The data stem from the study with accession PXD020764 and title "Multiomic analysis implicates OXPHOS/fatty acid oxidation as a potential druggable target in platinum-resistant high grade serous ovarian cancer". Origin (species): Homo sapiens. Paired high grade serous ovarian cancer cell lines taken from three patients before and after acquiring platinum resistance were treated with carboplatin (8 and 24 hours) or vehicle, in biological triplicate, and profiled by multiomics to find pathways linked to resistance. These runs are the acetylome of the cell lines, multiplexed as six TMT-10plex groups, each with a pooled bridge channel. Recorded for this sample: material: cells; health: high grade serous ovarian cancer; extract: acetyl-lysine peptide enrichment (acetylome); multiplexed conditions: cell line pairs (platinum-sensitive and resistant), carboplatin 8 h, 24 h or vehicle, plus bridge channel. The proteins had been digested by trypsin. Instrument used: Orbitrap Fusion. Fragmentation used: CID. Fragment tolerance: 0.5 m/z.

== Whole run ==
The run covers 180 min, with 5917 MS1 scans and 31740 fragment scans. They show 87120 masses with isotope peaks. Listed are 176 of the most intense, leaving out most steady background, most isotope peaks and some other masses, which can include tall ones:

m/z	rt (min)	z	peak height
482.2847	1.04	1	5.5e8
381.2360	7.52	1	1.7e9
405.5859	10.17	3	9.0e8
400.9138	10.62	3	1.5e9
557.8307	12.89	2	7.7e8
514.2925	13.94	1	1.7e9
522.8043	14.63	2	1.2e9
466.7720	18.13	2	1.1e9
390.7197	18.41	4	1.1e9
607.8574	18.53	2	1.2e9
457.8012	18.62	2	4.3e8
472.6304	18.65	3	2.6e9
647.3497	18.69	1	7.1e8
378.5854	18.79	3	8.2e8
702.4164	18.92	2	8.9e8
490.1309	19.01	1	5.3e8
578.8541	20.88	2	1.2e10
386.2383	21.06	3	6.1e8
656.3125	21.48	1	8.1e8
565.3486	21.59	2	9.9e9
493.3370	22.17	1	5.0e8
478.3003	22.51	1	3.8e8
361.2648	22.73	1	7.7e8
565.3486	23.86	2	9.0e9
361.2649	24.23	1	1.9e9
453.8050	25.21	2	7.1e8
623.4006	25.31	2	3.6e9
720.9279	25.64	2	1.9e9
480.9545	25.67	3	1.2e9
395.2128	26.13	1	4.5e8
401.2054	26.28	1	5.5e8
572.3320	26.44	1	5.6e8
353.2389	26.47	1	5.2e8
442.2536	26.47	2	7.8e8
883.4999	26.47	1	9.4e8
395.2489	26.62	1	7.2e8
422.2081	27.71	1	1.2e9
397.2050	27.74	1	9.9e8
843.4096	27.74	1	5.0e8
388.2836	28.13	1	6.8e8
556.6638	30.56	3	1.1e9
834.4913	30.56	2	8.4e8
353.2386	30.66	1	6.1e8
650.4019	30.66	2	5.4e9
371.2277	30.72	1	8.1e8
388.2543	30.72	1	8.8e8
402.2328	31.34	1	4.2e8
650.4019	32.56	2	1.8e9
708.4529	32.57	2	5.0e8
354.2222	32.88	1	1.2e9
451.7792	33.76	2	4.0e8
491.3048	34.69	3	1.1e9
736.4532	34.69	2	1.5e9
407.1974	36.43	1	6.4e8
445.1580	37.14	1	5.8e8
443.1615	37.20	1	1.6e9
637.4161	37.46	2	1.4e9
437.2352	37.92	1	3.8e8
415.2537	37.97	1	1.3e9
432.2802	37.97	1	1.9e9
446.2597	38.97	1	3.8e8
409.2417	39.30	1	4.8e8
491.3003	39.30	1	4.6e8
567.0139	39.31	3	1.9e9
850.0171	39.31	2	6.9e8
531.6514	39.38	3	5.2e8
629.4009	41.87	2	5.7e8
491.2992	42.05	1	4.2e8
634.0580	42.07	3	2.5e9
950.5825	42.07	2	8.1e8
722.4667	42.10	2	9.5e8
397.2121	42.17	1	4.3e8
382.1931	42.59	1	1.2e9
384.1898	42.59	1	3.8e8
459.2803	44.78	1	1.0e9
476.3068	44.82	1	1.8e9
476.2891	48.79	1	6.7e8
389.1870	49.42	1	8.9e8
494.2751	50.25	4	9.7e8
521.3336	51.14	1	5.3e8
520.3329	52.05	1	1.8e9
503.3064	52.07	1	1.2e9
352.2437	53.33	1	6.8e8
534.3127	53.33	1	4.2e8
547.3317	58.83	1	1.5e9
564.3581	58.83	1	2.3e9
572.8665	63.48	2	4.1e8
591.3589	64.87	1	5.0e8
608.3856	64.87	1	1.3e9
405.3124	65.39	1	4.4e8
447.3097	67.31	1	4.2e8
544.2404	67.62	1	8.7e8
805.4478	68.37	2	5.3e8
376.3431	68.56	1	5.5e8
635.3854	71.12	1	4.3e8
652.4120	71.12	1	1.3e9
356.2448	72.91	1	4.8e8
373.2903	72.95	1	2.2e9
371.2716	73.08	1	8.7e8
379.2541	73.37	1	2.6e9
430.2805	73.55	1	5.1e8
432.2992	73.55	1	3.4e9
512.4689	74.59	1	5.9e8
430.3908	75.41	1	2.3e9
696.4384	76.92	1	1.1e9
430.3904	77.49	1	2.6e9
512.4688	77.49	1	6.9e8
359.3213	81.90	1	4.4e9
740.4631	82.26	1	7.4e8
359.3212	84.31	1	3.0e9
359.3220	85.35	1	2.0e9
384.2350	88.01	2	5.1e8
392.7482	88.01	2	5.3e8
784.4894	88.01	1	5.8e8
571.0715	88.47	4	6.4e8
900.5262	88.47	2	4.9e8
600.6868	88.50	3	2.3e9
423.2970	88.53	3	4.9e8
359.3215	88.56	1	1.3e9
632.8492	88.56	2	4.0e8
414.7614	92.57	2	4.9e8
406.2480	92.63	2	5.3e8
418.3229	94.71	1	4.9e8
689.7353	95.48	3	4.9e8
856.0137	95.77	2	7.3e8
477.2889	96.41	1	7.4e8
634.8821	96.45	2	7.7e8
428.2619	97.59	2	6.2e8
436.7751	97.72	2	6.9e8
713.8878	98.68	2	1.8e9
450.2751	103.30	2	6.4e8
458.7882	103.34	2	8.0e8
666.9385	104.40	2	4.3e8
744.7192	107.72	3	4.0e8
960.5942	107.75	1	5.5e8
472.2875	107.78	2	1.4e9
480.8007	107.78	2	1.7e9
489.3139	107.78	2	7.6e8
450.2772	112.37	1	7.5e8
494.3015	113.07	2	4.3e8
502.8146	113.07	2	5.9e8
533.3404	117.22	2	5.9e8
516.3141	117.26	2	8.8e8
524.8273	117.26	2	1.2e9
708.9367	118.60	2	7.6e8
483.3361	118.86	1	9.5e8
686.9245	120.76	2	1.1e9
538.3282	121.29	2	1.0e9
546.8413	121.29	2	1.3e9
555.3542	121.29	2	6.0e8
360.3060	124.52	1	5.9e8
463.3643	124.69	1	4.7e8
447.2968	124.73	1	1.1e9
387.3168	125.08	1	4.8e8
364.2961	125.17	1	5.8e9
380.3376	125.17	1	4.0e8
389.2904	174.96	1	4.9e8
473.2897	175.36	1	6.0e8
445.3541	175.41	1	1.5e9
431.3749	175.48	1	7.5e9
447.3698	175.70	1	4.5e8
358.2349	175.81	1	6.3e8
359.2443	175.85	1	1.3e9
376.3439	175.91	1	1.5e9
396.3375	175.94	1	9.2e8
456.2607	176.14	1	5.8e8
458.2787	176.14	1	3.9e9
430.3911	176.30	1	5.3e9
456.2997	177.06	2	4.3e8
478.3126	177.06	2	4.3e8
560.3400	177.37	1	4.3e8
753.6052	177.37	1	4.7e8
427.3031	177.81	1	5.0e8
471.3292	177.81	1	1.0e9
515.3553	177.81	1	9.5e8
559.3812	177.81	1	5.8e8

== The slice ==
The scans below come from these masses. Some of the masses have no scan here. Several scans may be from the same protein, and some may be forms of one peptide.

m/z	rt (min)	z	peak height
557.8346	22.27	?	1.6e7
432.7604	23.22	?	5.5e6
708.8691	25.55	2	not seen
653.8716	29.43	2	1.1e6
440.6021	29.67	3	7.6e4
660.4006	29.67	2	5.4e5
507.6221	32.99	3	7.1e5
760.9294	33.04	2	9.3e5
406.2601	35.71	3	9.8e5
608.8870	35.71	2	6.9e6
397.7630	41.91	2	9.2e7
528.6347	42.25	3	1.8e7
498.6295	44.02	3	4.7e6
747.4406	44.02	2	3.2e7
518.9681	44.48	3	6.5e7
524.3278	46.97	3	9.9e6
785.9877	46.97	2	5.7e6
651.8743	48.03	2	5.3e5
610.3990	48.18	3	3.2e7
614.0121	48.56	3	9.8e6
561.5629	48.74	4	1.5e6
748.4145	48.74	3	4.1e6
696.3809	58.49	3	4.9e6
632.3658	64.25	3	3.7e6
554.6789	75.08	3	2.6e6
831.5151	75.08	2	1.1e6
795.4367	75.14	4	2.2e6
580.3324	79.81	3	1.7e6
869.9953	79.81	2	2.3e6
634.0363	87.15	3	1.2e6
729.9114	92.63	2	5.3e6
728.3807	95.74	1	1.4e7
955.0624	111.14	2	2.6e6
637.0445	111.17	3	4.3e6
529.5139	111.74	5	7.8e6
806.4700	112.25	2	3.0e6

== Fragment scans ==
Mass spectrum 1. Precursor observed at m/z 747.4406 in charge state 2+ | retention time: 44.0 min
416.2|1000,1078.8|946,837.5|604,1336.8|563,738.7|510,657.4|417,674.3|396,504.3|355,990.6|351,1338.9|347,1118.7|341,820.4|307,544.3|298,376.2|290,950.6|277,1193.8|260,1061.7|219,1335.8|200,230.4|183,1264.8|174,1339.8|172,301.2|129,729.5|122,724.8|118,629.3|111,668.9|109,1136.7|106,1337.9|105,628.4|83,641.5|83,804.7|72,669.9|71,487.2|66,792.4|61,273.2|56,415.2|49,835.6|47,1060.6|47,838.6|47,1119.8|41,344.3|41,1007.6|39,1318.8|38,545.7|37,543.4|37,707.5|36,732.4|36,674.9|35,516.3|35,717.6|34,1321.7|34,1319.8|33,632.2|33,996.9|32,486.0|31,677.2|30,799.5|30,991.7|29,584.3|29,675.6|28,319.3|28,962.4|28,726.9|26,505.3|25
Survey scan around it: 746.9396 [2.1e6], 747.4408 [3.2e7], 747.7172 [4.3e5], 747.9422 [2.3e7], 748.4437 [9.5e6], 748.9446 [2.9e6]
Plausible peptides:
#1 [TMT6plex]-ADQLYK[Acetyl]QK[TMT6plex] (near certain, 99%)
From: Pyruvate dehydrogenase E1 component subunit alpha, somatic form, mitochondrial (PDHA1, P08559) (or a close relative)
Ion assignments: y1 +K[TMT6plex] = 376.2 | y2 +Q = 504.3 | y3 +K[Acetyl] = 674.3 | y4 +Y = 837.5 | y5 +L = 950.6 | y6 +Q = 1078.8 | y7 +D = 1193.8 | b1 +[TMT6plex]-A = 301.2 | b2 +D = 416.2 | b3 +Q = 544.3 | b4 +L = 657.4 | b5 +Y = 820.4 | b6 +K[Acetyl] = 990.6 | b7 +Q = 1118.7 | a1 = 273.2 | a3 = 516.3 | a4 = 629.3 | a5 = 792.4 | a6 = 962.4 | prec-H2O^2 = 738.7 | y2 iso1 = 505.3 | y4 iso1 = 838.6 | b6 iso1 = 991.7 | b7 iso1 = 1119.8

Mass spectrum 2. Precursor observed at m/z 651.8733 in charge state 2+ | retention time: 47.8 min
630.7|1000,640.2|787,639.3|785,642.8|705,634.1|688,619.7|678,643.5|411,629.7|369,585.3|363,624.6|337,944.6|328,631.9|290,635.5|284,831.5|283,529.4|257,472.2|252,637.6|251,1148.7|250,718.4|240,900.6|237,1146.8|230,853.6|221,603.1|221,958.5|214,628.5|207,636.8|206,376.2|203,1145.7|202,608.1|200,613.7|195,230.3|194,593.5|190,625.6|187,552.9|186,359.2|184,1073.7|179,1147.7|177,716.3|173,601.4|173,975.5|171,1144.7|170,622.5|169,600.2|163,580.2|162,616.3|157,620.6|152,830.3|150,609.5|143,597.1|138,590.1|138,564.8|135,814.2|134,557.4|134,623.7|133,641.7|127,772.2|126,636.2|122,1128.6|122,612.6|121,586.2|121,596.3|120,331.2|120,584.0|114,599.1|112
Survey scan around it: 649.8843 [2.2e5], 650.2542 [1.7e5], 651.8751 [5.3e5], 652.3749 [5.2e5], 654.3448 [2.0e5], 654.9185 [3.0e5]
Plausible peptides:
#1 [TMT6plex]-ELLMNQK[Acetyl]R (very likely, 90%)
From: Protein FAM107B (FAM107B, Q9H098)
Ion assignments: y5 = 718.4 | y6 +L = 831.5 | y7 +L = 944.6 | b1 +[TMT6plex]-E = 359.2 | b2 +L = 472.2 | b3 +L = 585.3 | b6 +MNQ = 958.5 | b7 +K[Acetyl] = 1128.6 | a1 = 331.2 | a3 = 557.4 | prec-H2O^2 = 642.8 | b3 iso1 = 586.2

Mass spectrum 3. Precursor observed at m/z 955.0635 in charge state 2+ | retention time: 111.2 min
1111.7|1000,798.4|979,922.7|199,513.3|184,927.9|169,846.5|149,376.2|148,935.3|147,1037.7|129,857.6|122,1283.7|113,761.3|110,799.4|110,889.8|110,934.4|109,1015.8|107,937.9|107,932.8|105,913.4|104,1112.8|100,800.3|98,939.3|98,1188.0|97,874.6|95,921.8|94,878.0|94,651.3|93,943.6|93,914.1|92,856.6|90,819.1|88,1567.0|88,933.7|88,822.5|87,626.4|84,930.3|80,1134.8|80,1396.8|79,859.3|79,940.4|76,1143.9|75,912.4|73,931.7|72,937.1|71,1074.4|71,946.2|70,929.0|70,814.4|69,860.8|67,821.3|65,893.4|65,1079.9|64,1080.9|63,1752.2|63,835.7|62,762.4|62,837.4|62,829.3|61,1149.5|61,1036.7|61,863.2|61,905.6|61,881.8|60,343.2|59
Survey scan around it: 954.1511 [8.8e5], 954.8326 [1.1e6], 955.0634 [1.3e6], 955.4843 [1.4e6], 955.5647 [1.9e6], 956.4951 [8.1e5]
Plausible peptides:
#1 [TMT6plex]-LK[Acetyl]IGDPSLYFQK[TMT6plex] (near certain, 99%)
From: 2-5A-dependent ribonuclease (RNASEL, Q05823)
Ion assignments: y1 +K[TMT6plex] = 376.2 | y3 +FQ = 651.3 | y4 +Y = 814.4 | y7 +PSL = 1111.7 | y9 +GD = 1283.7 | y10 +I = 1396.8 | y11 +K[Acetyl] = 1567.0 | b1 +[TMT6plex]-L = 343.2 | b2 +K[Acetyl] = 513.3 | b3 +I = 626.4 | b5 +GD = 798.4 | prec-H2O^2 = 946.2 | b5 iso1 = 799.4 | y7 iso1 = 1112.8

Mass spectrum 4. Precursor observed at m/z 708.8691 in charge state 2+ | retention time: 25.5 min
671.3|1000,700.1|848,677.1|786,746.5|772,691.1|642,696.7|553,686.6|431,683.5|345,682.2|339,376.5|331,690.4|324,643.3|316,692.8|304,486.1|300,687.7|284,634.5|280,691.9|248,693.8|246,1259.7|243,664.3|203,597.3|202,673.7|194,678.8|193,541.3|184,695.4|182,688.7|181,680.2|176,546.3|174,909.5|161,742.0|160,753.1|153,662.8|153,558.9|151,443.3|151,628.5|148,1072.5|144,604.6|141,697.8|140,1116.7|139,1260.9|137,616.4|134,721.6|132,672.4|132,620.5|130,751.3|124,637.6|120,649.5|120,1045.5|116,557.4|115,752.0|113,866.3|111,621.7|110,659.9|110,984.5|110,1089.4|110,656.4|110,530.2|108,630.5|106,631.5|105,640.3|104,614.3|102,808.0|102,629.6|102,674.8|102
Plausible peptides:
#1 [TMT6plex]-AAASTDYYK[Acetyl]R (near certain, 99%)
From: Pyruvate dehydrogenase E1 component subunit alpha, somatic form, mitochondrial (PDHA1, P08559)
Ion assignments: y4 = 671.3 | y8 = 1045.5 | y9 +A = 1116.7 | y9^2 = 558.9 | b3 +[TMT6plex]-AAA = 443.3 | b4 +S = 530.2 | b6 +TD = 746.5 | b7 +Y = 909.5 | b8 +Y = 1072.5 | prec-H2O^2 = 700.1 | y4 iso1 = 672.4

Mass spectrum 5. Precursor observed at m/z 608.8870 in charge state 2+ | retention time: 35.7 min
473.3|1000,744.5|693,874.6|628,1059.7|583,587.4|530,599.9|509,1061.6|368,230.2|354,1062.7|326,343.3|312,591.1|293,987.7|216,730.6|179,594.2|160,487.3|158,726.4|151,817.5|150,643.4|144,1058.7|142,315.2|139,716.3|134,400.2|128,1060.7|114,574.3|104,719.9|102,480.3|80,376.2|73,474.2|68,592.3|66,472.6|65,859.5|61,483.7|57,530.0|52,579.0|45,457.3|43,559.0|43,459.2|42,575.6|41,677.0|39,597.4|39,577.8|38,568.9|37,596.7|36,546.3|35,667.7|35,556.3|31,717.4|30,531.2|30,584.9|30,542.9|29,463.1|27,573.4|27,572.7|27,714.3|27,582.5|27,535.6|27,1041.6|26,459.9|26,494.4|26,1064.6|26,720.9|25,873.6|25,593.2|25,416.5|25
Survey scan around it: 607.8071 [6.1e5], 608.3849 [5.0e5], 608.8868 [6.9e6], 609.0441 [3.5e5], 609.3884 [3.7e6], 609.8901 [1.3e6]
Plausible peptides:
#1 [TMT6plex]-LGSSK[Acetyl]PK[TMT6plex] (near certain, 99%)
From: PEST proteolytic signal-containing nuclear protein (PCNP, Q8WW12)
Ion assignments: y1 +K[TMT6plex] = 376.2 | y2 +P = 473.3 | y3 +K[Acetyl] = 643.4 | y4 +S = 730.6 | y5 +S = 817.5 | y6 +G = 874.6 | b1 +[TMT6plex]-L = 343.3 | b2 +G = 400.2 | b3 +S = 487.3 | b4 +S = 574.3 | b5 +K[Acetyl] = 744.5 | b4-H2O = 556.3 | b5-H2O = 726.4 | a1 = 315.2 | a3 = 459.2 | prec-H2O^2 = 599.9 | y2 iso1 = 474.2

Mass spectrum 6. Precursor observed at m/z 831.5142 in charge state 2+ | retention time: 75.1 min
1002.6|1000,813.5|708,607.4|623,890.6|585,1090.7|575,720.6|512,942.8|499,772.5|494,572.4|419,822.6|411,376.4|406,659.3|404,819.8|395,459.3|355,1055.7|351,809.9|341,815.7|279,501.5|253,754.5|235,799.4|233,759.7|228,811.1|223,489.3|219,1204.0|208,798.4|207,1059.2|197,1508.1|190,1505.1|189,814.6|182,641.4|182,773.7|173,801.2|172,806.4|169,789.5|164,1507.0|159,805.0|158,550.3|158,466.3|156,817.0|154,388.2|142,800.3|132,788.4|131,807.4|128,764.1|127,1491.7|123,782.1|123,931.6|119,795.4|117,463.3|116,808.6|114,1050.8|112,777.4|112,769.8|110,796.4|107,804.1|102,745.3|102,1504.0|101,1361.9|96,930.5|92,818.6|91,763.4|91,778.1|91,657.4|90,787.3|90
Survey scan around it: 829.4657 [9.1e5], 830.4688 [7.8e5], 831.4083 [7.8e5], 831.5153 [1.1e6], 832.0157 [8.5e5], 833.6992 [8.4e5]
Plausible peptides:
#1 [TMT6plex]-ASAISIK[Acetyl]LGSSK[TMT6plex] (near certain, 99%)
From: PEST proteolytic signal-containing nuclear protein (PCNP, Q8WW12)
Ion assignments: y1 +K[TMT6plex] = 376.4 | y2 +S = 463.3 | y3 +S = 550.3 | y4 +G = 607.4 | y5 +L = 720.6 | y6 +K[Acetyl] = 890.6 | y8 +SI = 1090.7 | y11 +SAI = 1361.9 | b2 +[TMT6plex]-AS = 388.2 | b3 +A = 459.3 | b4 +I = 572.4 | b5 +S = 659.3 | b6 +I = 772.5 | b7 +K[Acetyl] = 942.8 | b8 +L = 1055.7 | b5-H2O = 641.4 | b6-H2O = 754.5 | prec-H2O^2 = 822.6

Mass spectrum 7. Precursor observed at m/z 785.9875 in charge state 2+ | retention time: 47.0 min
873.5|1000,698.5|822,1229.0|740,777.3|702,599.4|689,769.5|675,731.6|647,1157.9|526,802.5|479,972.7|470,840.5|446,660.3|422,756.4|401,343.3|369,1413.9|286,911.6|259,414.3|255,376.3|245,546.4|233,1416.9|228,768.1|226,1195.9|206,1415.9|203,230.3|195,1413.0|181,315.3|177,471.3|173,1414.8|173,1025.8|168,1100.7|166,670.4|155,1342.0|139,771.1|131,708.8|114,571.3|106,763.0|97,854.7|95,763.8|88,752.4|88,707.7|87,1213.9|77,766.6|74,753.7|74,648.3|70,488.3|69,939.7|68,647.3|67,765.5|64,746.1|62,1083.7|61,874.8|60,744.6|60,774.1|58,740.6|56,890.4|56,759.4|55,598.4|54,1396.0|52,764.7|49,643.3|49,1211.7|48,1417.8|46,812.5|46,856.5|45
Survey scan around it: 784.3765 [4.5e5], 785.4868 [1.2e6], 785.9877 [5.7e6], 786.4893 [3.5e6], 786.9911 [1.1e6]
Plausible peptides:
#1 [TMT6plex]-IAGQVAAANK[Acetyl]K[TMT6plex] (near certain, 99%)
From: Small ribosomal subunit protein eS19 (RPS19, P39019)
Ion assignments: y1 +K[TMT6plex] = 376.3 | y2 +K[Acetyl] = 546.4 | y3 +N = 660.3 | y4 +A = 731.6 | y5 +A = 802.5 | y6 +A = 873.5 | y7 +V = 972.7 | y8 +Q = 1100.7 | y9 +G = 1157.9 | y10 +A = 1229.0 | b1 +[TMT6plex]-I = 343.3 | b2 +A = 414.3 | b3 +G = 471.3 | b4 +Q = 599.4 | b5 +V = 698.5 | b6 +A = 769.5 | b7 +A = 840.5 | b8 +A = 911.6 | b10^2 +NK[Acetyl] = 598.4 | y3-NH3 = 643.3 | y6-NH3 = 856.5 | y8-NH3 = 1083.7 | y10-NH3 = 1211.7 | b6-NH3 = 752.4 | a1 = 315.3 | a7 = 812.5 | prec-H2O^2 = 777.3

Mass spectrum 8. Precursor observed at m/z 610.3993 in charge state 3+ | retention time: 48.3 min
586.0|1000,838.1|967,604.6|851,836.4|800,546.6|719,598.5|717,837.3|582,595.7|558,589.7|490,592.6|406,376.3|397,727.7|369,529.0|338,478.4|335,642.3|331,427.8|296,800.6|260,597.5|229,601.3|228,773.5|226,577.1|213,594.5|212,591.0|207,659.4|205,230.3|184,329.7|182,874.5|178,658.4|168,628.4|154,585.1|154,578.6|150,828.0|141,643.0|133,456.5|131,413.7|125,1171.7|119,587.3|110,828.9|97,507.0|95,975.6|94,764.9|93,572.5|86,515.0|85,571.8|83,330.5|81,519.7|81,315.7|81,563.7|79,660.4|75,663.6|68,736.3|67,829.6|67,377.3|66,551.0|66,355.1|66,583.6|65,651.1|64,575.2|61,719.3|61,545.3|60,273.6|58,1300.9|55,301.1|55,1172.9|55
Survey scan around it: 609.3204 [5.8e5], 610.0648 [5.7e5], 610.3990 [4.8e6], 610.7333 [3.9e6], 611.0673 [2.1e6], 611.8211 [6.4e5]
Plausible peptides:
#1 [TMT6plex]-AK[TMT6plex]PVTTNLK[Acetyl]K[TMT6plex] (near certain, 99%)
From: Ribosomal biogenesis factor (RBIS, Q8N0T1)
Ion assignments: y1 +K[TMT6plex] = 376.3 | y2 +K[Acetyl] = 546.6 | y2^2 = 273.6 | y3 +L = 659.4 | y4 +N = 773.5 | y5 +T = 874.5 | y6 +T = 975.6 | y8 +PV = 1171.7 | y9^2 +K[TMT6plex] = 764.9 | b1 +[TMT6plex]-A = 301.1 | b2 +K[TMT6plex] = 658.4 | b2^2 = 329.7 | b4^2 +PV = 427.8 | b5^2 +T = 478.4 | b6^2 +T = 529.0 | b7^2 +N = 586.0 | b8^2 +L = 642.3 | b7-H2O^2 = 577.1 | b9^2 or a3 = 727.7 | prec-H2O^3 = 604.6 | y1 iso1 = 377.3 | y3 iso1 = 660.4

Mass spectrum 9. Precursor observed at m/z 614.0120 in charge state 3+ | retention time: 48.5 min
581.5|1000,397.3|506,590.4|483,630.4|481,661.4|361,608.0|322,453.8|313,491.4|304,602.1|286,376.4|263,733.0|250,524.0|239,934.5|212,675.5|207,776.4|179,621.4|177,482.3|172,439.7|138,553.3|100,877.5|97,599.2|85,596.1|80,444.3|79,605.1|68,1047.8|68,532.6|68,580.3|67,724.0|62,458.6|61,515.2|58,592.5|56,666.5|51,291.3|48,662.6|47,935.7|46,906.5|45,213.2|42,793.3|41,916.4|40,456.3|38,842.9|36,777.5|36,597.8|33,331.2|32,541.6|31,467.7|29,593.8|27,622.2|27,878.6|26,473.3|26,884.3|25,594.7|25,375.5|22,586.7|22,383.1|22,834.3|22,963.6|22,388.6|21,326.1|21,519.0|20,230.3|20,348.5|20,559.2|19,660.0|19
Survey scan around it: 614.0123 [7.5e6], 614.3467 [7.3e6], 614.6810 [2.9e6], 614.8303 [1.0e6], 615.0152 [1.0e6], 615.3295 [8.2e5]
Plausible peptides:
#1 [TMT6plex]-TLHPDLGTDK[Acetyl]DK[TMT6plex] (near certain, 99%)
From: L-lactate dehydrogenase A chain (LDHA, P00338)
Ion assignments: y1 +K[TMT6plex] = 376.4 | y2 +D = 491.4 | y3 +K[Acetyl] = 661.4 | y4 +D = 776.4 | y5 +T = 877.5 | y5^2 = 439.7 | y6 +G = 934.5 | y6^2 = 467.7 | y7 +L = 1047.8 | y9^2 +PD = 630.4 | b1 +[TMT6plex]-T = 331.2 | b2 +L = 444.3 | b3 +H = 581.5 | b5^2 +PD = 397.3 | b6 +L = 906.5 | b6^2 = 453.8 | b7 +G = 963.6 | b7^2 = 482.3 | b9^2 +TD = 590.4 | b10^2 +K[Acetyl] = 675.5 | b11^2 +D = 733.0 | y9-H2O^2 = 621.4 | b8-H2O^2 = 524.0 | a3 = 553.3 | prec-H2O^3 = 608.0 | y4 iso1 = 777.5 | y5 iso1 = 878.6

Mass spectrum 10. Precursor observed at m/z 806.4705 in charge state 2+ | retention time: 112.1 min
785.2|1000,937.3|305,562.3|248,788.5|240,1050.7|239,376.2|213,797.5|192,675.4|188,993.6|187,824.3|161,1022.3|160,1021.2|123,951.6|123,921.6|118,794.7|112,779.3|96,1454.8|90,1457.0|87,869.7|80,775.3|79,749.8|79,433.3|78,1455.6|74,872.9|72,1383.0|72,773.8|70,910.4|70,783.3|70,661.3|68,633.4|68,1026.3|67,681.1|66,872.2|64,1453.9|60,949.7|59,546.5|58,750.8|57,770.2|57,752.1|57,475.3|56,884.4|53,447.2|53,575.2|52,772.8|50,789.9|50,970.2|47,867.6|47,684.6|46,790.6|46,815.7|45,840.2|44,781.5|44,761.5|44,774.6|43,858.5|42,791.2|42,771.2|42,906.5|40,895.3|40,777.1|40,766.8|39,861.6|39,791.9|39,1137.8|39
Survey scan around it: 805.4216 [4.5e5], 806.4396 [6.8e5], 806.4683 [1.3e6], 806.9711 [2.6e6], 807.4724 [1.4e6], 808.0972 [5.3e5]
Plausible peptides:
#1 [TMT6plex]-GTSWYIIWK[TMT6plex] (near certain, 99%)
From: Rap guanine nucleotide exchange factor 3 (RAPGEF3, O95398)
Ion assignments: y1 +K[TMT6plex] = 376.2 | y2 +W = 562.3 | y3 +I = 675.4 | y4 +I = 788.5 | y5 +Y = 951.6 | y6 +W = 1137.8 | b3 +[TMT6plex]-GTS = 475.3 | b4 +W = 661.3 | b5 +Y = 824.3 | b6 +I = 937.3 | b7 +I = 1050.7 | a3 = 447.2 | a4 = 633.4 | prec-H2O^2 = 797.5

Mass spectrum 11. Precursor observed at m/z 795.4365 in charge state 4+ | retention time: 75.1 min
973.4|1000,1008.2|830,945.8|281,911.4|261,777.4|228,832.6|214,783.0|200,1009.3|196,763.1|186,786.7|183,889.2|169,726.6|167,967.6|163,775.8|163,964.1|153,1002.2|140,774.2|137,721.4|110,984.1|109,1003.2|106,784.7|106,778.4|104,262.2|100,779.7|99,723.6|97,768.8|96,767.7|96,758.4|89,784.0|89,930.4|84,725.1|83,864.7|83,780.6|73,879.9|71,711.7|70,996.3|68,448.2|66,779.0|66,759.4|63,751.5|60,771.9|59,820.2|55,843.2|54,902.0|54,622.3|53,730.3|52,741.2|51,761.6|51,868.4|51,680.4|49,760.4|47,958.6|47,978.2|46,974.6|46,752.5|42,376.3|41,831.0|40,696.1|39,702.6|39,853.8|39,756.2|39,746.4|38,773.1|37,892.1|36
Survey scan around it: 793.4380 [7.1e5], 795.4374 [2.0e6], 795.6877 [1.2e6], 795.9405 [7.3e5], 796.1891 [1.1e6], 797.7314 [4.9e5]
Plausible peptides:
#1 [TMT6plex]-DYNVTANSK[TMT6plex]LVIITAGARQQEGESR (near certain, 99%)
From: L-lactate dehydrogenase A chain (LDHA, P00338)
Ion assignments: y2 +SR = 262.2 | y4 +GE = 448.2 | y14^2 = 758.4 | y16^2 +LV = 864.7 | y18^3 +SK[TMT6plex] = 725.1 | y19^3 +N = 763.1 | y20^3 +A = 786.7 | b3 +[TMT6plex]-DYN = 622.3 | b4 +V = 721.4 | b9^2 = 726.6 | b11^2 +LV = 832.6 | b12^2 +I = 889.2 | b21^3 = 911.4 | b22^3 +G = 930.4 | b23^3 +E = 973.4 | b10^2 or b18^3 = 783.0 | b13^2 or y24^3 = 945.8

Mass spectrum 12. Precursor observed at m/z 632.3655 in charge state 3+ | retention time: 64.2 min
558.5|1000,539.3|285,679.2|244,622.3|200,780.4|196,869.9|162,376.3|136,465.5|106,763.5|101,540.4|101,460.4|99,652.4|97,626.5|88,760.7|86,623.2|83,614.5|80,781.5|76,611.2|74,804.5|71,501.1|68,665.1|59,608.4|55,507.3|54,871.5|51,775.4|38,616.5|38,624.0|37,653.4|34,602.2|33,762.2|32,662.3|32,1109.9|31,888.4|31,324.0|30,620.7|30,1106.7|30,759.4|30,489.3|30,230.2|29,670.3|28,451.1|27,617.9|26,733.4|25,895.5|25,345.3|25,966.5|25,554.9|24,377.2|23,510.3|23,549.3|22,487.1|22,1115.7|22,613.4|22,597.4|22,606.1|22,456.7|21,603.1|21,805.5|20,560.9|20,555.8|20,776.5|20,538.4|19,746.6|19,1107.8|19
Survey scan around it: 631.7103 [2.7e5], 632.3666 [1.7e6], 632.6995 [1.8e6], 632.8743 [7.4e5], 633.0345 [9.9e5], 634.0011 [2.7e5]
Plausible peptides:
#1 [TMT6plex]-RMELK[Acetyl]ADQLYK[TMT6plex] (near certain, 99%)
From: Pyruvate dehydrogenase E1 component subunit alpha, somatic form, mitochondrial (PDHA1, P08559) (or a close relative)
Ion assignments: y1 +K[TMT6plex] = 376.3 | y2 +Y = 539.3 | y3 +L = 652.4 | y4 +Q = 780.4 | y5 +D = 895.5 | y6 +A = 966.5 | y9^3 +ELK[Acetyl] = 460.4 | b4 = 759.4 | b5^2 +K[Acetyl] = 465.5 | b7 +AD = 1115.7 | b7^2 = 558.5 | b8^2 +Q = 622.3 | b9^2 +L = 679.2 | b10^2 +Y = 760.7 | y4-NH3 = 763.5 | a2 = 489.3 | prec-H2O^3 = 626.5 | y1 iso1 = 377.2 | y2 iso1 = 540.4 | y3 iso1 = 653.4 | y4 iso1 = 781.5

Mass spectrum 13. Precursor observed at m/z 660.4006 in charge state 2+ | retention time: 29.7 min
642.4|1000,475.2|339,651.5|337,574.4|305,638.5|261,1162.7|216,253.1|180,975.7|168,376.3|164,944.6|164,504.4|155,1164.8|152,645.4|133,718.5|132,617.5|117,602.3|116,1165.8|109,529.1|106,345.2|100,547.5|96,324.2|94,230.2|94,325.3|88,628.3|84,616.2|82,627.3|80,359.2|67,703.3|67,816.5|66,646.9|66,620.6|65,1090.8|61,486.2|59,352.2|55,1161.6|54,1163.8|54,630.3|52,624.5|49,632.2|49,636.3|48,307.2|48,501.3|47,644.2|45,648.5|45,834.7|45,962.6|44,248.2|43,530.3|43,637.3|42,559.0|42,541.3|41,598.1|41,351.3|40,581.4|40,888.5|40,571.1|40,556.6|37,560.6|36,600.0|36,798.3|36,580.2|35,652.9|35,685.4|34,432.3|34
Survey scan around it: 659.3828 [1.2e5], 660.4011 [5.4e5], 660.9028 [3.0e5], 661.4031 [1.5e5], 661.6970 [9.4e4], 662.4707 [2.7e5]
Plausible peptides:
#1 [TMT6plex]-DSK[Acetyl]TIQK[TMT6plex] (near certain, 99%)
From: AF4/FMR2 family member 4 (AFF4, Q9UHB7)
Ion assignments: y1 +K[TMT6plex] = 376.3 | y2 +Q = 504.4 | y3 +I = 617.5 | y4 +T = 718.5 | y6 +SK[Acetyl] = 975.7 | b1 +[TMT6plex]-D = 345.2 | b2 +S = 432.3 | b3 +K[Acetyl] = 602.3 | b5 +TI = 816.5 | b6 +Q = 944.6 | b4-H2O = 685.4 | a3 = 574.4 | prec-H2O^2 = 651.5

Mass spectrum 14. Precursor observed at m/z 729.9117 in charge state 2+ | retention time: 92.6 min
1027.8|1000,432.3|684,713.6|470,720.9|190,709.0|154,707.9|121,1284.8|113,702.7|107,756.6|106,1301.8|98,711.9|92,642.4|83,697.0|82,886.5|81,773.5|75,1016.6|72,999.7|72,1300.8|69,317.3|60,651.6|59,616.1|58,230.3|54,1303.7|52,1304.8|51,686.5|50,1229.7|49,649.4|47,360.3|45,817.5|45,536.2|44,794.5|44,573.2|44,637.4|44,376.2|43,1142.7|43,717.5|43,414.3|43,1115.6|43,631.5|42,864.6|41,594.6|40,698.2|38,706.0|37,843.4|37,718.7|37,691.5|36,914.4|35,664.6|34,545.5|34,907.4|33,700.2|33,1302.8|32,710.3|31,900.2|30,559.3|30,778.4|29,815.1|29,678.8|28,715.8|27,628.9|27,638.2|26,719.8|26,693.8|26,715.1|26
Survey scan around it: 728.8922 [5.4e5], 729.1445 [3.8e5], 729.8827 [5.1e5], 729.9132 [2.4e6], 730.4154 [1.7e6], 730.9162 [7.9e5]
Plausible peptides:
#1 [TMT6plex]-SDPIMLLK[Acetyl]DR (near certain, 99%)
From: Pyruvate dehydrogenase E1 component subunit alpha, somatic form, mitochondrial (PDHA1, P08559)
Ion assignments: y5 = 686.5 | y6 +M = 817.5 | y8 +PI = 1027.8 | y9 +D = 1142.7 | b1 +[TMT6plex]-S = 317.3 | b2 +D = 432.3 | b4 +PI = 642.4 | b5 +M = 773.5 | b6 +L = 886.5 | b7 +L = 999.7 | b9 +K[Acetyl]D = 1284.8 | b2-H2O = 414.3 | prec-H2O^2 = 720.9

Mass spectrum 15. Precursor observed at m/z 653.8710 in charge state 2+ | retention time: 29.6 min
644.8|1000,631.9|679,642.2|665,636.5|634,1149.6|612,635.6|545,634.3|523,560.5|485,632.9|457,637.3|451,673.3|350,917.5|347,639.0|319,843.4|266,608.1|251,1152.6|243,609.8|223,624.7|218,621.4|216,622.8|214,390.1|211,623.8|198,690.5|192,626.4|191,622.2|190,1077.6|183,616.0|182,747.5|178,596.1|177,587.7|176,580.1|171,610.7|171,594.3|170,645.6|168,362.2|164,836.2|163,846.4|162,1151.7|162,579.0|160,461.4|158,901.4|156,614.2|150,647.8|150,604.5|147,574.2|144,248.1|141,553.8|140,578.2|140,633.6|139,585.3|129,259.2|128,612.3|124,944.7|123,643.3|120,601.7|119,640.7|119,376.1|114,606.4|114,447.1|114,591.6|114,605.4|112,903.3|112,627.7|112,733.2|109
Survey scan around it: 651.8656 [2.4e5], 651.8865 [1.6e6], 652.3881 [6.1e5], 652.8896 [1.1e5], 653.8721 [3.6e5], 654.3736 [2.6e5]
Plausible peptides:
#1 [TMT6plex]-C[Carbamidomethyl]AVIK[Acetyl]TSTR (near certain, 99%)
From: 26S proteasome regulatory subunit 6A (PSMC3, P17980)
Ion assignments: y5 = 634.3 | y6 +I = 747.5 | y7 +V = 846.4 | y8 +A = 917.5 | b1 +[TMT6plex]-C[Carbamidomethyl] = 390.1 | b2 +A = 461.4 | b3 +V = 560.5 | b4 +I = 673.3 | b5 +K[Acetyl] = 843.4 | b6 +T = 944.7 | y2-NH3 = 259.2 | y4-NH3 = 447.1 | a1 = 362.2 | prec-H2O^2 = 644.8

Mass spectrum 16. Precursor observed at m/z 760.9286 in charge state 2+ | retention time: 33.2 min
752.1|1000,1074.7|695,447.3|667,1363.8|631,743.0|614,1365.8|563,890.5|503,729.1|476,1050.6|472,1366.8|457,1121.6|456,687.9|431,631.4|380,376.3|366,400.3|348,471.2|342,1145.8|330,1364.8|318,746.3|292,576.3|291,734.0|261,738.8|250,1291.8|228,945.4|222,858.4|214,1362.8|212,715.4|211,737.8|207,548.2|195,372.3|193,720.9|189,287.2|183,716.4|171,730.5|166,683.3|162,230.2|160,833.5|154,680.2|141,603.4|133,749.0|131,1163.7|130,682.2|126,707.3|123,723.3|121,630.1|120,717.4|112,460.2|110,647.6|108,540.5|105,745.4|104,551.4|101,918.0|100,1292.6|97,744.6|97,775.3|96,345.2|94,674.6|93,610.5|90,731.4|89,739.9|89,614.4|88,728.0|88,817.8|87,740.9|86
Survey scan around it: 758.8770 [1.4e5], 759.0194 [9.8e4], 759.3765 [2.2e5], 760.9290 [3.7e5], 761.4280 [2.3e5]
Plausible peptides:
#1 [TMT6plex]-GLAC[Carbamidomethyl]GSK[Acetyl]EAK[TMT6plex] (near certain, 99%)
From: Neurogenic locus notch homolog protein 1 (NOTCH1, P46531)
Ion assignments: y1 +K[TMT6plex] = 376.3 | y2 +A = 447.3 | y3 +E = 576.3 | y4 +K[Acetyl] = 746.3 | y5 +S = 833.5 | y6 +G = 890.5 | y7 +C[Carbamidomethyl] = 1050.6 | y8 +A = 1121.6 | b1 +[TMT6plex]-G = 287.2 | b2 +L = 400.3 | b3 +A = 471.2 | b4 +C[Carbamidomethyl] = 631.4 | b6 +GS = 775.3 | b7 +K[Acetyl] = 945.4 | b8 +E = 1074.7 | b9 +A = 1145.8 | a2 = 372.3 | a4 = 603.4 | prec-H2O^2 = 752.1

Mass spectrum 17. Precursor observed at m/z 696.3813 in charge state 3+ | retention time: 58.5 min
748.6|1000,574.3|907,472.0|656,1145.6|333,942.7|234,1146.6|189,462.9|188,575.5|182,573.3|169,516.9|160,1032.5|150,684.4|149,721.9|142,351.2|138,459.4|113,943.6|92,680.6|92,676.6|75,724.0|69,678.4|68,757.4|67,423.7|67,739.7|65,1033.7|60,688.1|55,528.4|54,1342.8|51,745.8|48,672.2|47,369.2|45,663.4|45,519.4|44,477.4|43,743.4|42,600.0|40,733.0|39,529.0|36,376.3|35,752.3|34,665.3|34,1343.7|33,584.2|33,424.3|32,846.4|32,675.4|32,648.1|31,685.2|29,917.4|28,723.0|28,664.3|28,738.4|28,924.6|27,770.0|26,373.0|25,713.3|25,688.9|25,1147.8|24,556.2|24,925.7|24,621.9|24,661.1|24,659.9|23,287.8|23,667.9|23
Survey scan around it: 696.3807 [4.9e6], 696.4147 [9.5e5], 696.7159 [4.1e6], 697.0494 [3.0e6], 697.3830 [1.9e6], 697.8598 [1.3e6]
Plausible peptides:
#1 [TMT6plex]-SAEEEAADLPTK[Acetyl]PTK[TMT6plex] (near certain, 99%)
From: PEST proteolytic signal-containing nuclear protein (PCNP, Q8WW12)
Ion assignments: y1 +K[TMT6plex] = 376.3 | y2 +T = 477.4 | y3 +P = 574.3 | y6 +PTK[Acetyl] = 942.7 | y6^2 = 472.0 | y7^2 +L = 528.4 | b6 = 846.4 | b7 +A = 917.4 | b8 +D = 1032.5 | b8^2 = 516.9 | b9 +L = 1145.6 | b9^2 = 573.3 | y6-H2O = 924.6 | b12-H2O^2 = 748.6 | b7^2 or y2-H2O = 459.4 | y6 iso1 = 943.6 | b9 iso1 = 1146.6

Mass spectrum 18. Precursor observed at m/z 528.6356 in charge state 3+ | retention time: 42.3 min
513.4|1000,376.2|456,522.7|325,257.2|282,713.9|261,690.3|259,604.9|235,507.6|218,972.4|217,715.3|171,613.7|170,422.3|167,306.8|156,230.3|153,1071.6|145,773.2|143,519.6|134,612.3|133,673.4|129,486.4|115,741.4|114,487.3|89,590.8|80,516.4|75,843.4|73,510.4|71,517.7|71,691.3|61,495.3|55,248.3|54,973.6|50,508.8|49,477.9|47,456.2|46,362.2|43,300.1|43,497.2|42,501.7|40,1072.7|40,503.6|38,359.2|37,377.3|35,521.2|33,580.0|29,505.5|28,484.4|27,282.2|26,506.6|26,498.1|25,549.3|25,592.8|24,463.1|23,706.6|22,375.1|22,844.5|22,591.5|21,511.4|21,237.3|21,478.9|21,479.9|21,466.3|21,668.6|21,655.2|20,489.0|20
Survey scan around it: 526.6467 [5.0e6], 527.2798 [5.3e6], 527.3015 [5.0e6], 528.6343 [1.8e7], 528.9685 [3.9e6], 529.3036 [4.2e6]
Plausible peptides:
#1 [TMT6plex]-EQWK[Acetyl]EVHK[TMT6plex] (near certain, 99%)
From: L-lactate dehydrogenase A chain (LDHA, P00338)
Ion assignments: y1 +K[TMT6plex] = 376.2 | y2 +H = 513.4 | y2^2 = 257.2 | y3 +V = 612.3 | y3^2 = 306.8 | y4 +E = 741.4 | y5^2 +K[Acetyl] = 456.2 | y6^2 +W = 549.3 | y7^2 +Q = 613.7 | b3 +[TMT6plex]-EQW = 673.4 | b4 +K[Acetyl] = 843.4 | b4^2 = 422.3 | b5 +E = 972.4 | b6 +V = 1071.6 | y2-H2O = 495.3 | prec-H2O^3 = 522.7 | y1 iso1 = 377.3 | b4 iso1 = 844.5 | b5 iso1 = 973.6 | b6 iso1 = 1072.7

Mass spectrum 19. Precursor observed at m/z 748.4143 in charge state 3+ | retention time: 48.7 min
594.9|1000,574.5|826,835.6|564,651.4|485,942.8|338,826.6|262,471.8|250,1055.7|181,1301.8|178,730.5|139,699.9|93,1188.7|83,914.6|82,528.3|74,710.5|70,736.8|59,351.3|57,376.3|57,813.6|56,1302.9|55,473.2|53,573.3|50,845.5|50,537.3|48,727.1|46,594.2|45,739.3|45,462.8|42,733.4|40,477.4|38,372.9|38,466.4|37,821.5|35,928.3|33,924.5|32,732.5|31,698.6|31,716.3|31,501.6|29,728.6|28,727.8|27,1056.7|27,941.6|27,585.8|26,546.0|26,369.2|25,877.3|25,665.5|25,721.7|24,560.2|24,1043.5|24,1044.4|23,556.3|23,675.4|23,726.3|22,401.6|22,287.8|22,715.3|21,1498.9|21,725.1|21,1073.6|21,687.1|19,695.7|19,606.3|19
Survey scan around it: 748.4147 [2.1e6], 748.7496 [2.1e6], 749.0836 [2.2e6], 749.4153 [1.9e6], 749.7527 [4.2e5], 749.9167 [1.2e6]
Against scan 17, this peptide measures about 156.10 Da heavier. The peaks in common include that scan's y1, y2, y3, y6 and y6^2. Shifted by that mass, divided by the ion's charge: scan 17's b7 to 1073.6 (b8 here), b8 to 1188.7 (b9 here), b8^2 to 594.9 (b9^2 here), b9 to 1301.8 (b10 here), b9^2 to 651.4 (b10^2 here).
Plausible peptides:
#1 [TMT6plex]-RSAEEEAADLPTK[Acetyl]PTK[TMT6plex] (near certain, 99%)
From: PEST proteolytic signal-containing nuclear protein (PCNP, Q8WW12)
Ion assignments: y1 +K[TMT6plex] = 376.3 | y2 +T = 477.4 | y3 +P = 574.5 | y3^2 = 287.8 | y4^2 +K[Acetyl] = 372.9 | y5 +T = 845.5 | y6 +P = 942.8 | y6^2 = 471.8 | y7 +L = 1055.7 | y11^2 = 721.7 | b2 +[TMT6plex]-RS = 473.2 | b6^2 = 466.4 | b8 +AA = 1073.6 | b8^2 = 537.3 | b9 +D = 1188.7 | b9^2 = 594.9 | b10 +L = 1301.8 | b10^2 = 651.4 | b11^2 +P = 699.9 | b13^2 +TK[Acetyl] = 835.6 | y3-H2O = 556.3 | b6-NH3 = 914.6 | b13-H2O^2 = 826.6 | y7 iso1 = 1056.7 | b10 iso1 = 1302.9

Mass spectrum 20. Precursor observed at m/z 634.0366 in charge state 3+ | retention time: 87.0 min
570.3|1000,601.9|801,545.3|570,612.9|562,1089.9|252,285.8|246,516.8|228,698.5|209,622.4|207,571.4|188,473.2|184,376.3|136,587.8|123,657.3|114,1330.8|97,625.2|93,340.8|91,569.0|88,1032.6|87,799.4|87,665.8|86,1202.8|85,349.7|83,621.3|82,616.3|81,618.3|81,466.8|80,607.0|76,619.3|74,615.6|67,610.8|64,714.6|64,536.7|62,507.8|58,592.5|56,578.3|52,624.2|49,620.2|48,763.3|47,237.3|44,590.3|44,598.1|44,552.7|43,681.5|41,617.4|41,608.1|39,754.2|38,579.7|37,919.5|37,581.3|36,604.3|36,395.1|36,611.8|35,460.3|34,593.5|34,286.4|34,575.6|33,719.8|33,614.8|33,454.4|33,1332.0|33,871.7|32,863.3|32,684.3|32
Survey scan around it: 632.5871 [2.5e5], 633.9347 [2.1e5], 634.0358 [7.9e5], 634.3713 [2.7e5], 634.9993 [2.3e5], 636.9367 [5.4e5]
Plausible peptides:
#1 [TMT6plex]-EK[Acetyl]FENLGIQPPK[TMT6plex] (near certain, 99%)
From: 26S proteasome regulatory subunit 6A (PSMC3, P17980)
Ion assignments: y1 +K[TMT6plex] = 376.3 | y2^2 +P = 237.3 | y3 +P = 570.3 | y3^2 = 285.8 | y4 +Q = 698.5 | y9^2 = 612.9 | b5 = 919.5 | b6 +L = 1032.6 | b6^2 = 516.8 | b7^2 +G = 545.3 | b8 +I = 1202.8 | b8^2 = 601.9 | b9 +Q = 1330.8 | b9^2 = 665.8 | b10^2 +P = 714.6 | y4-NH3 = 681.5 | b6-H2O^2 = 507.8 | y3 iso1 = 571.4 | b9 iso1 = 1332.0

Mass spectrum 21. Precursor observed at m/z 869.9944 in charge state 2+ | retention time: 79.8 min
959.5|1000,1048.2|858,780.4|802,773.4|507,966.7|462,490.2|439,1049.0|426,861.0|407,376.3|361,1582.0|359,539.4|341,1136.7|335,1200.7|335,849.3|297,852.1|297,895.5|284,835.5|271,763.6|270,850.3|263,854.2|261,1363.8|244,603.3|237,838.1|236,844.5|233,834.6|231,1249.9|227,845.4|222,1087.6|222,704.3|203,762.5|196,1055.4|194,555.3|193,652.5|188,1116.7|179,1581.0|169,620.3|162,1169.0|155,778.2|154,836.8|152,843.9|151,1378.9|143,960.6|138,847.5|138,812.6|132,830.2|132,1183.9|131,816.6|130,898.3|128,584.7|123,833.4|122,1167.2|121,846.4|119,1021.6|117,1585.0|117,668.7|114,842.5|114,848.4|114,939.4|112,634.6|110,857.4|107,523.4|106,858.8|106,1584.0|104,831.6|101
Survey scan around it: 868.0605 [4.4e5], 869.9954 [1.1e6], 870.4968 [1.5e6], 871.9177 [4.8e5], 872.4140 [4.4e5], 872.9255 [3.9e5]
Compared with scan 12, the neutral mass is about 156.10 Da lighter. The peaks in common include scan 12's y1, y2, y3, y4, y5 and y6. Shifted by that mass: scan 12's b4 to 603.3 (b3 here), b7 to 959.5 (b6 here).
Plausible peptides:
#1 [TMT6plex]-MELK[Acetyl]ADQLYK[TMT6plex] (near certain, 99%)
From: Pyruvate dehydrogenase E1 component subunit alpha, somatic form, mitochondrial (PDHA1, P08559) (or a close relative)
Ion assignments: y1 +K[TMT6plex] = 376.3 | y2 +Y = 539.4 | y3 +L = 652.5 | y4 +Q = 780.4 | y5 +D = 895.5 | y6 +A = 966.7 | y7 +K[Acetyl] = 1136.7 | y8 +L = 1249.9 | y9 +E = 1378.9 | b2 +[TMT6plex]-ME = 490.2 | b3 +L = 603.3 | b4 +K[Acetyl] = 773.4 | b5 +A = 844.5 | b6 +D = 959.5 | b7 +Q = 1087.6 | b8 +L = 1200.7 | b9 +Y = 1363.8 | y4-H2O = 762.5 | y4-NH3 = 763.6 | prec-H2O^2 = 861.0 | b6 iso1 = 960.6

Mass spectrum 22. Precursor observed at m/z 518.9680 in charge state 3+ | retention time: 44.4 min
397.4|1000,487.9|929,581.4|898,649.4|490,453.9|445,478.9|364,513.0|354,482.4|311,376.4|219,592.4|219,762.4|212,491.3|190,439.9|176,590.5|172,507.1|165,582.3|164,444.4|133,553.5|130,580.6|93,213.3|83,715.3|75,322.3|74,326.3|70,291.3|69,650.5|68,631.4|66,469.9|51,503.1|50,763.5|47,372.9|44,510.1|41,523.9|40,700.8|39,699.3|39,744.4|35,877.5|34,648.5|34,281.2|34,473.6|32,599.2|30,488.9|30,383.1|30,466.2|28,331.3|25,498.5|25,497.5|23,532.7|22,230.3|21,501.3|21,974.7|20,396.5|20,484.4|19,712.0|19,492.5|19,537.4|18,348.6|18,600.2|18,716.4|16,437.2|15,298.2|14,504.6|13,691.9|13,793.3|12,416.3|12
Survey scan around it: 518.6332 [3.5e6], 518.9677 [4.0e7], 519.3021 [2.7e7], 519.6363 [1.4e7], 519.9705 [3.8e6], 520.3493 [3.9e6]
Compared with scan 9, the neutral mass is about 285.13 Da lighter. Recurring here: that scan's b2, b3, b5^2, b6^2, b7^2, b9^2, y1 and y2. Shifted by that mass, divided by the ion's charge: that scan's y5 to 592.4 (y3 here), y6 to 649.4 (y4 here), y7 to 762.4 (y5 here), y9^2 to 487.9 (y7^2 here).
Plausible peptides:
#1 [TMT6plex]-TLHPDLGTDK[TMT6plex] (near certain, 99%)
From: L-lactate dehydrogenase A chain (LDHA, P00338)
Ion assignments: y1 +K[TMT6plex] = 376.4 | y2 +D = 491.3 | y3 +T = 592.4 | y4 +G = 649.4 | y5 +L = 762.4 | y6 +D = 877.5 | y7^2 +P = 487.9 | b1 +[TMT6plex]-T = 331.3 | b2 +L = 444.4 | b3 +H = 581.4 | b3^2 = 291.3 | b5^2 +PD = 397.4 | b6^2 +L = 453.9 | b7^2 +G = 482.4 | b9^2 +TD = 590.5 | y4-H2O = 631.4 | y7-H2O^2 = 478.9 | b8-H2O^2 = 523.9 | a3 = 553.5 | prec-H2O^3 = 513.0 | y2 iso1 = 492.5 | b3 iso1 = 582.3 | y5 iso1 = 763.5

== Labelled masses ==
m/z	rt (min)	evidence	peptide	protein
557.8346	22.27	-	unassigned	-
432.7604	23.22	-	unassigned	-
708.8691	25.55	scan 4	[TMT6plex]-AAASTDYYK[Acetyl]R	PDHA1
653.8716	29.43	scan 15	[TMT6plex]-C[Carbamidomethyl]AVIK[Acetyl]TSTR	PSMC3
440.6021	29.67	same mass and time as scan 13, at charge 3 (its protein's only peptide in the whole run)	[TMT6plex]-DSK[Acetyl]TIQK[TMT6plex]	AFF4 (rests on one peptide)
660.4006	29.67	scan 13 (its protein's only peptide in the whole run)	[TMT6plex]-DSK[Acetyl]TIQK[TMT6plex]	AFF4 (rests on one peptide)
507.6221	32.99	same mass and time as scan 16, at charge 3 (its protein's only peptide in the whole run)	[TMT6plex]-GLAC[Carbamidomethyl]GSK[Acetyl]EAK[TMT6plex]	NOTCH1 (rests on one peptide)
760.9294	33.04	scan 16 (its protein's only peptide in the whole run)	[TMT6plex]-GLAC[Carbamidomethyl]GSK[Acetyl]EAK[TMT6plex]	NOTCH1 (rests on one peptide)
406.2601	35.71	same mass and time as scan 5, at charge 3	[TMT6plex]-LGSSK[Acetyl]PK[TMT6plex]	PCNP
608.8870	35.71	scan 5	[TMT6plex]-LGSSK[Acetyl]PK[TMT6plex]	PCNP
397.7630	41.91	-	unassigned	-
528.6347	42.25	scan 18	[TMT6plex]-EQWK[Acetyl]EVHK[TMT6plex]	LDHA
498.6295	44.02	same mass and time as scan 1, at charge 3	[TMT6plex]-ADQLYK[Acetyl]QK[TMT6plex]	PDHA1 (or a close relative)
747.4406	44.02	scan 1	[TMT6plex]-ADQLYK[Acetyl]QK[TMT6plex]	PDHA1 (or a close relative)
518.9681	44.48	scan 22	[TMT6plex]-TLHPDLGTDK[TMT6plex]	LDHA
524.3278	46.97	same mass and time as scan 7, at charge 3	[TMT6plex]-IAGQVAAANK[Acetyl]K[TMT6plex]	RPS19
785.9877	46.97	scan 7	[TMT6plex]-IAGQVAAANK[Acetyl]K[TMT6plex]	RPS19
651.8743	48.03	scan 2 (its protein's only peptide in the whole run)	[TMT6plex]-ELLMNQK[Acetyl]R	FAM107B (rests on one peptide)
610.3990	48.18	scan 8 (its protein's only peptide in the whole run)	[TMT6plex]-AK[TMT6plex]PVTTNLK[Acetyl]K[TMT6plex]	RBIS (rests on one peptide)
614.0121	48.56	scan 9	[TMT6plex]-TLHPDLGTDK[Acetyl]DK[TMT6plex]	LDHA
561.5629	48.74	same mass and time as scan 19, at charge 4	[TMT6plex]-RSAEEEAADLPTK[Acetyl]PTK[TMT6plex]	PCNP
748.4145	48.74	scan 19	[TMT6plex]-RSAEEEAADLPTK[Acetyl]PTK[TMT6plex]	PCNP
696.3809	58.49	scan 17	[TMT6plex]-SAEEEAADLPTK[Acetyl]PTK[TMT6plex]	PCNP
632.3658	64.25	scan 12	[TMT6plex]-RMELK[Acetyl]ADQLYK[TMT6plex]	PDHA1 (or a close relative)
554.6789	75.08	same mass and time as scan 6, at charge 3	[TMT6plex]-ASAISIK[Acetyl]LGSSK[TMT6plex]	PCNP
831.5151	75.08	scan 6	[TMT6plex]-ASAISIK[Acetyl]LGSSK[TMT6plex]	PCNP
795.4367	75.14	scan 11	[TMT6plex]-DYNVTANSK[TMT6plex]LVIITAGARQQEGESR	LDHA
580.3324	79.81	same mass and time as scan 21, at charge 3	[TMT6plex]-MELK[Acetyl]ADQLYK[TMT6plex]	PDHA1 (or a close relative)
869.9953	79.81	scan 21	[TMT6plex]-MELK[Acetyl]ADQLYK[TMT6plex]	PDHA1 (or a close relative)
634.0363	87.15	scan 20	[TMT6plex]-EK[Acetyl]FENLGIQPPK[TMT6plex]	PSMC3
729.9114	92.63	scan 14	[TMT6plex]-SDPIMLLK[Acetyl]DR	PDHA1
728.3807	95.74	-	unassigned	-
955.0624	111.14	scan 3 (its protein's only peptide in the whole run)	[TMT6plex]-LK[Acetyl]IGDPSLYFQK[TMT6plex]	RNASEL (rests on one peptide)
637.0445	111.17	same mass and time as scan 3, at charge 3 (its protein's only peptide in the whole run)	[TMT6plex]-LK[Acetyl]IGDPSLYFQK[TMT6plex]	RNASEL (rests on one peptide)
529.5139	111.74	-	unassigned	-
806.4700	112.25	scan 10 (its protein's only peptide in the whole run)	[TMT6plex]-GTSWYIIWK[TMT6plex]	RAPGEF3 (rests on one peptide)

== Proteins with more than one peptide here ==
- Scans 1, 4, 12, 14 and 21: 5 peptides of Pyruvate dehydrogenase E1 component subunit alpha, somatic form, mitochondrial (PDHA1, P08559). These scans cover residues 73-85, 236-245 and 314-323 of its 390 residues. 3 of the peptides could also come from a close relative.
- Scans 5, 6, 17 and 19: 4 peptides of PEST proteolytic signal-containing nuclear protein (PCNP, Q8WW12). These scans cover residues 52-67 and 83-96 of its 178 residues.
- Scans 9, 11, 18 and 22: 4 peptides of L-lactate dehydrogenase A chain (LDHA, P00338). These scans cover residues 82-106 and 213-232 of its 332 residues.
- Scans 15 and 20: 2 peptides of 26S proteasome regulatory subunit 6A (PSMC3, P17980). These scans cover residues 121-129 and 210-221 of its 439 residues.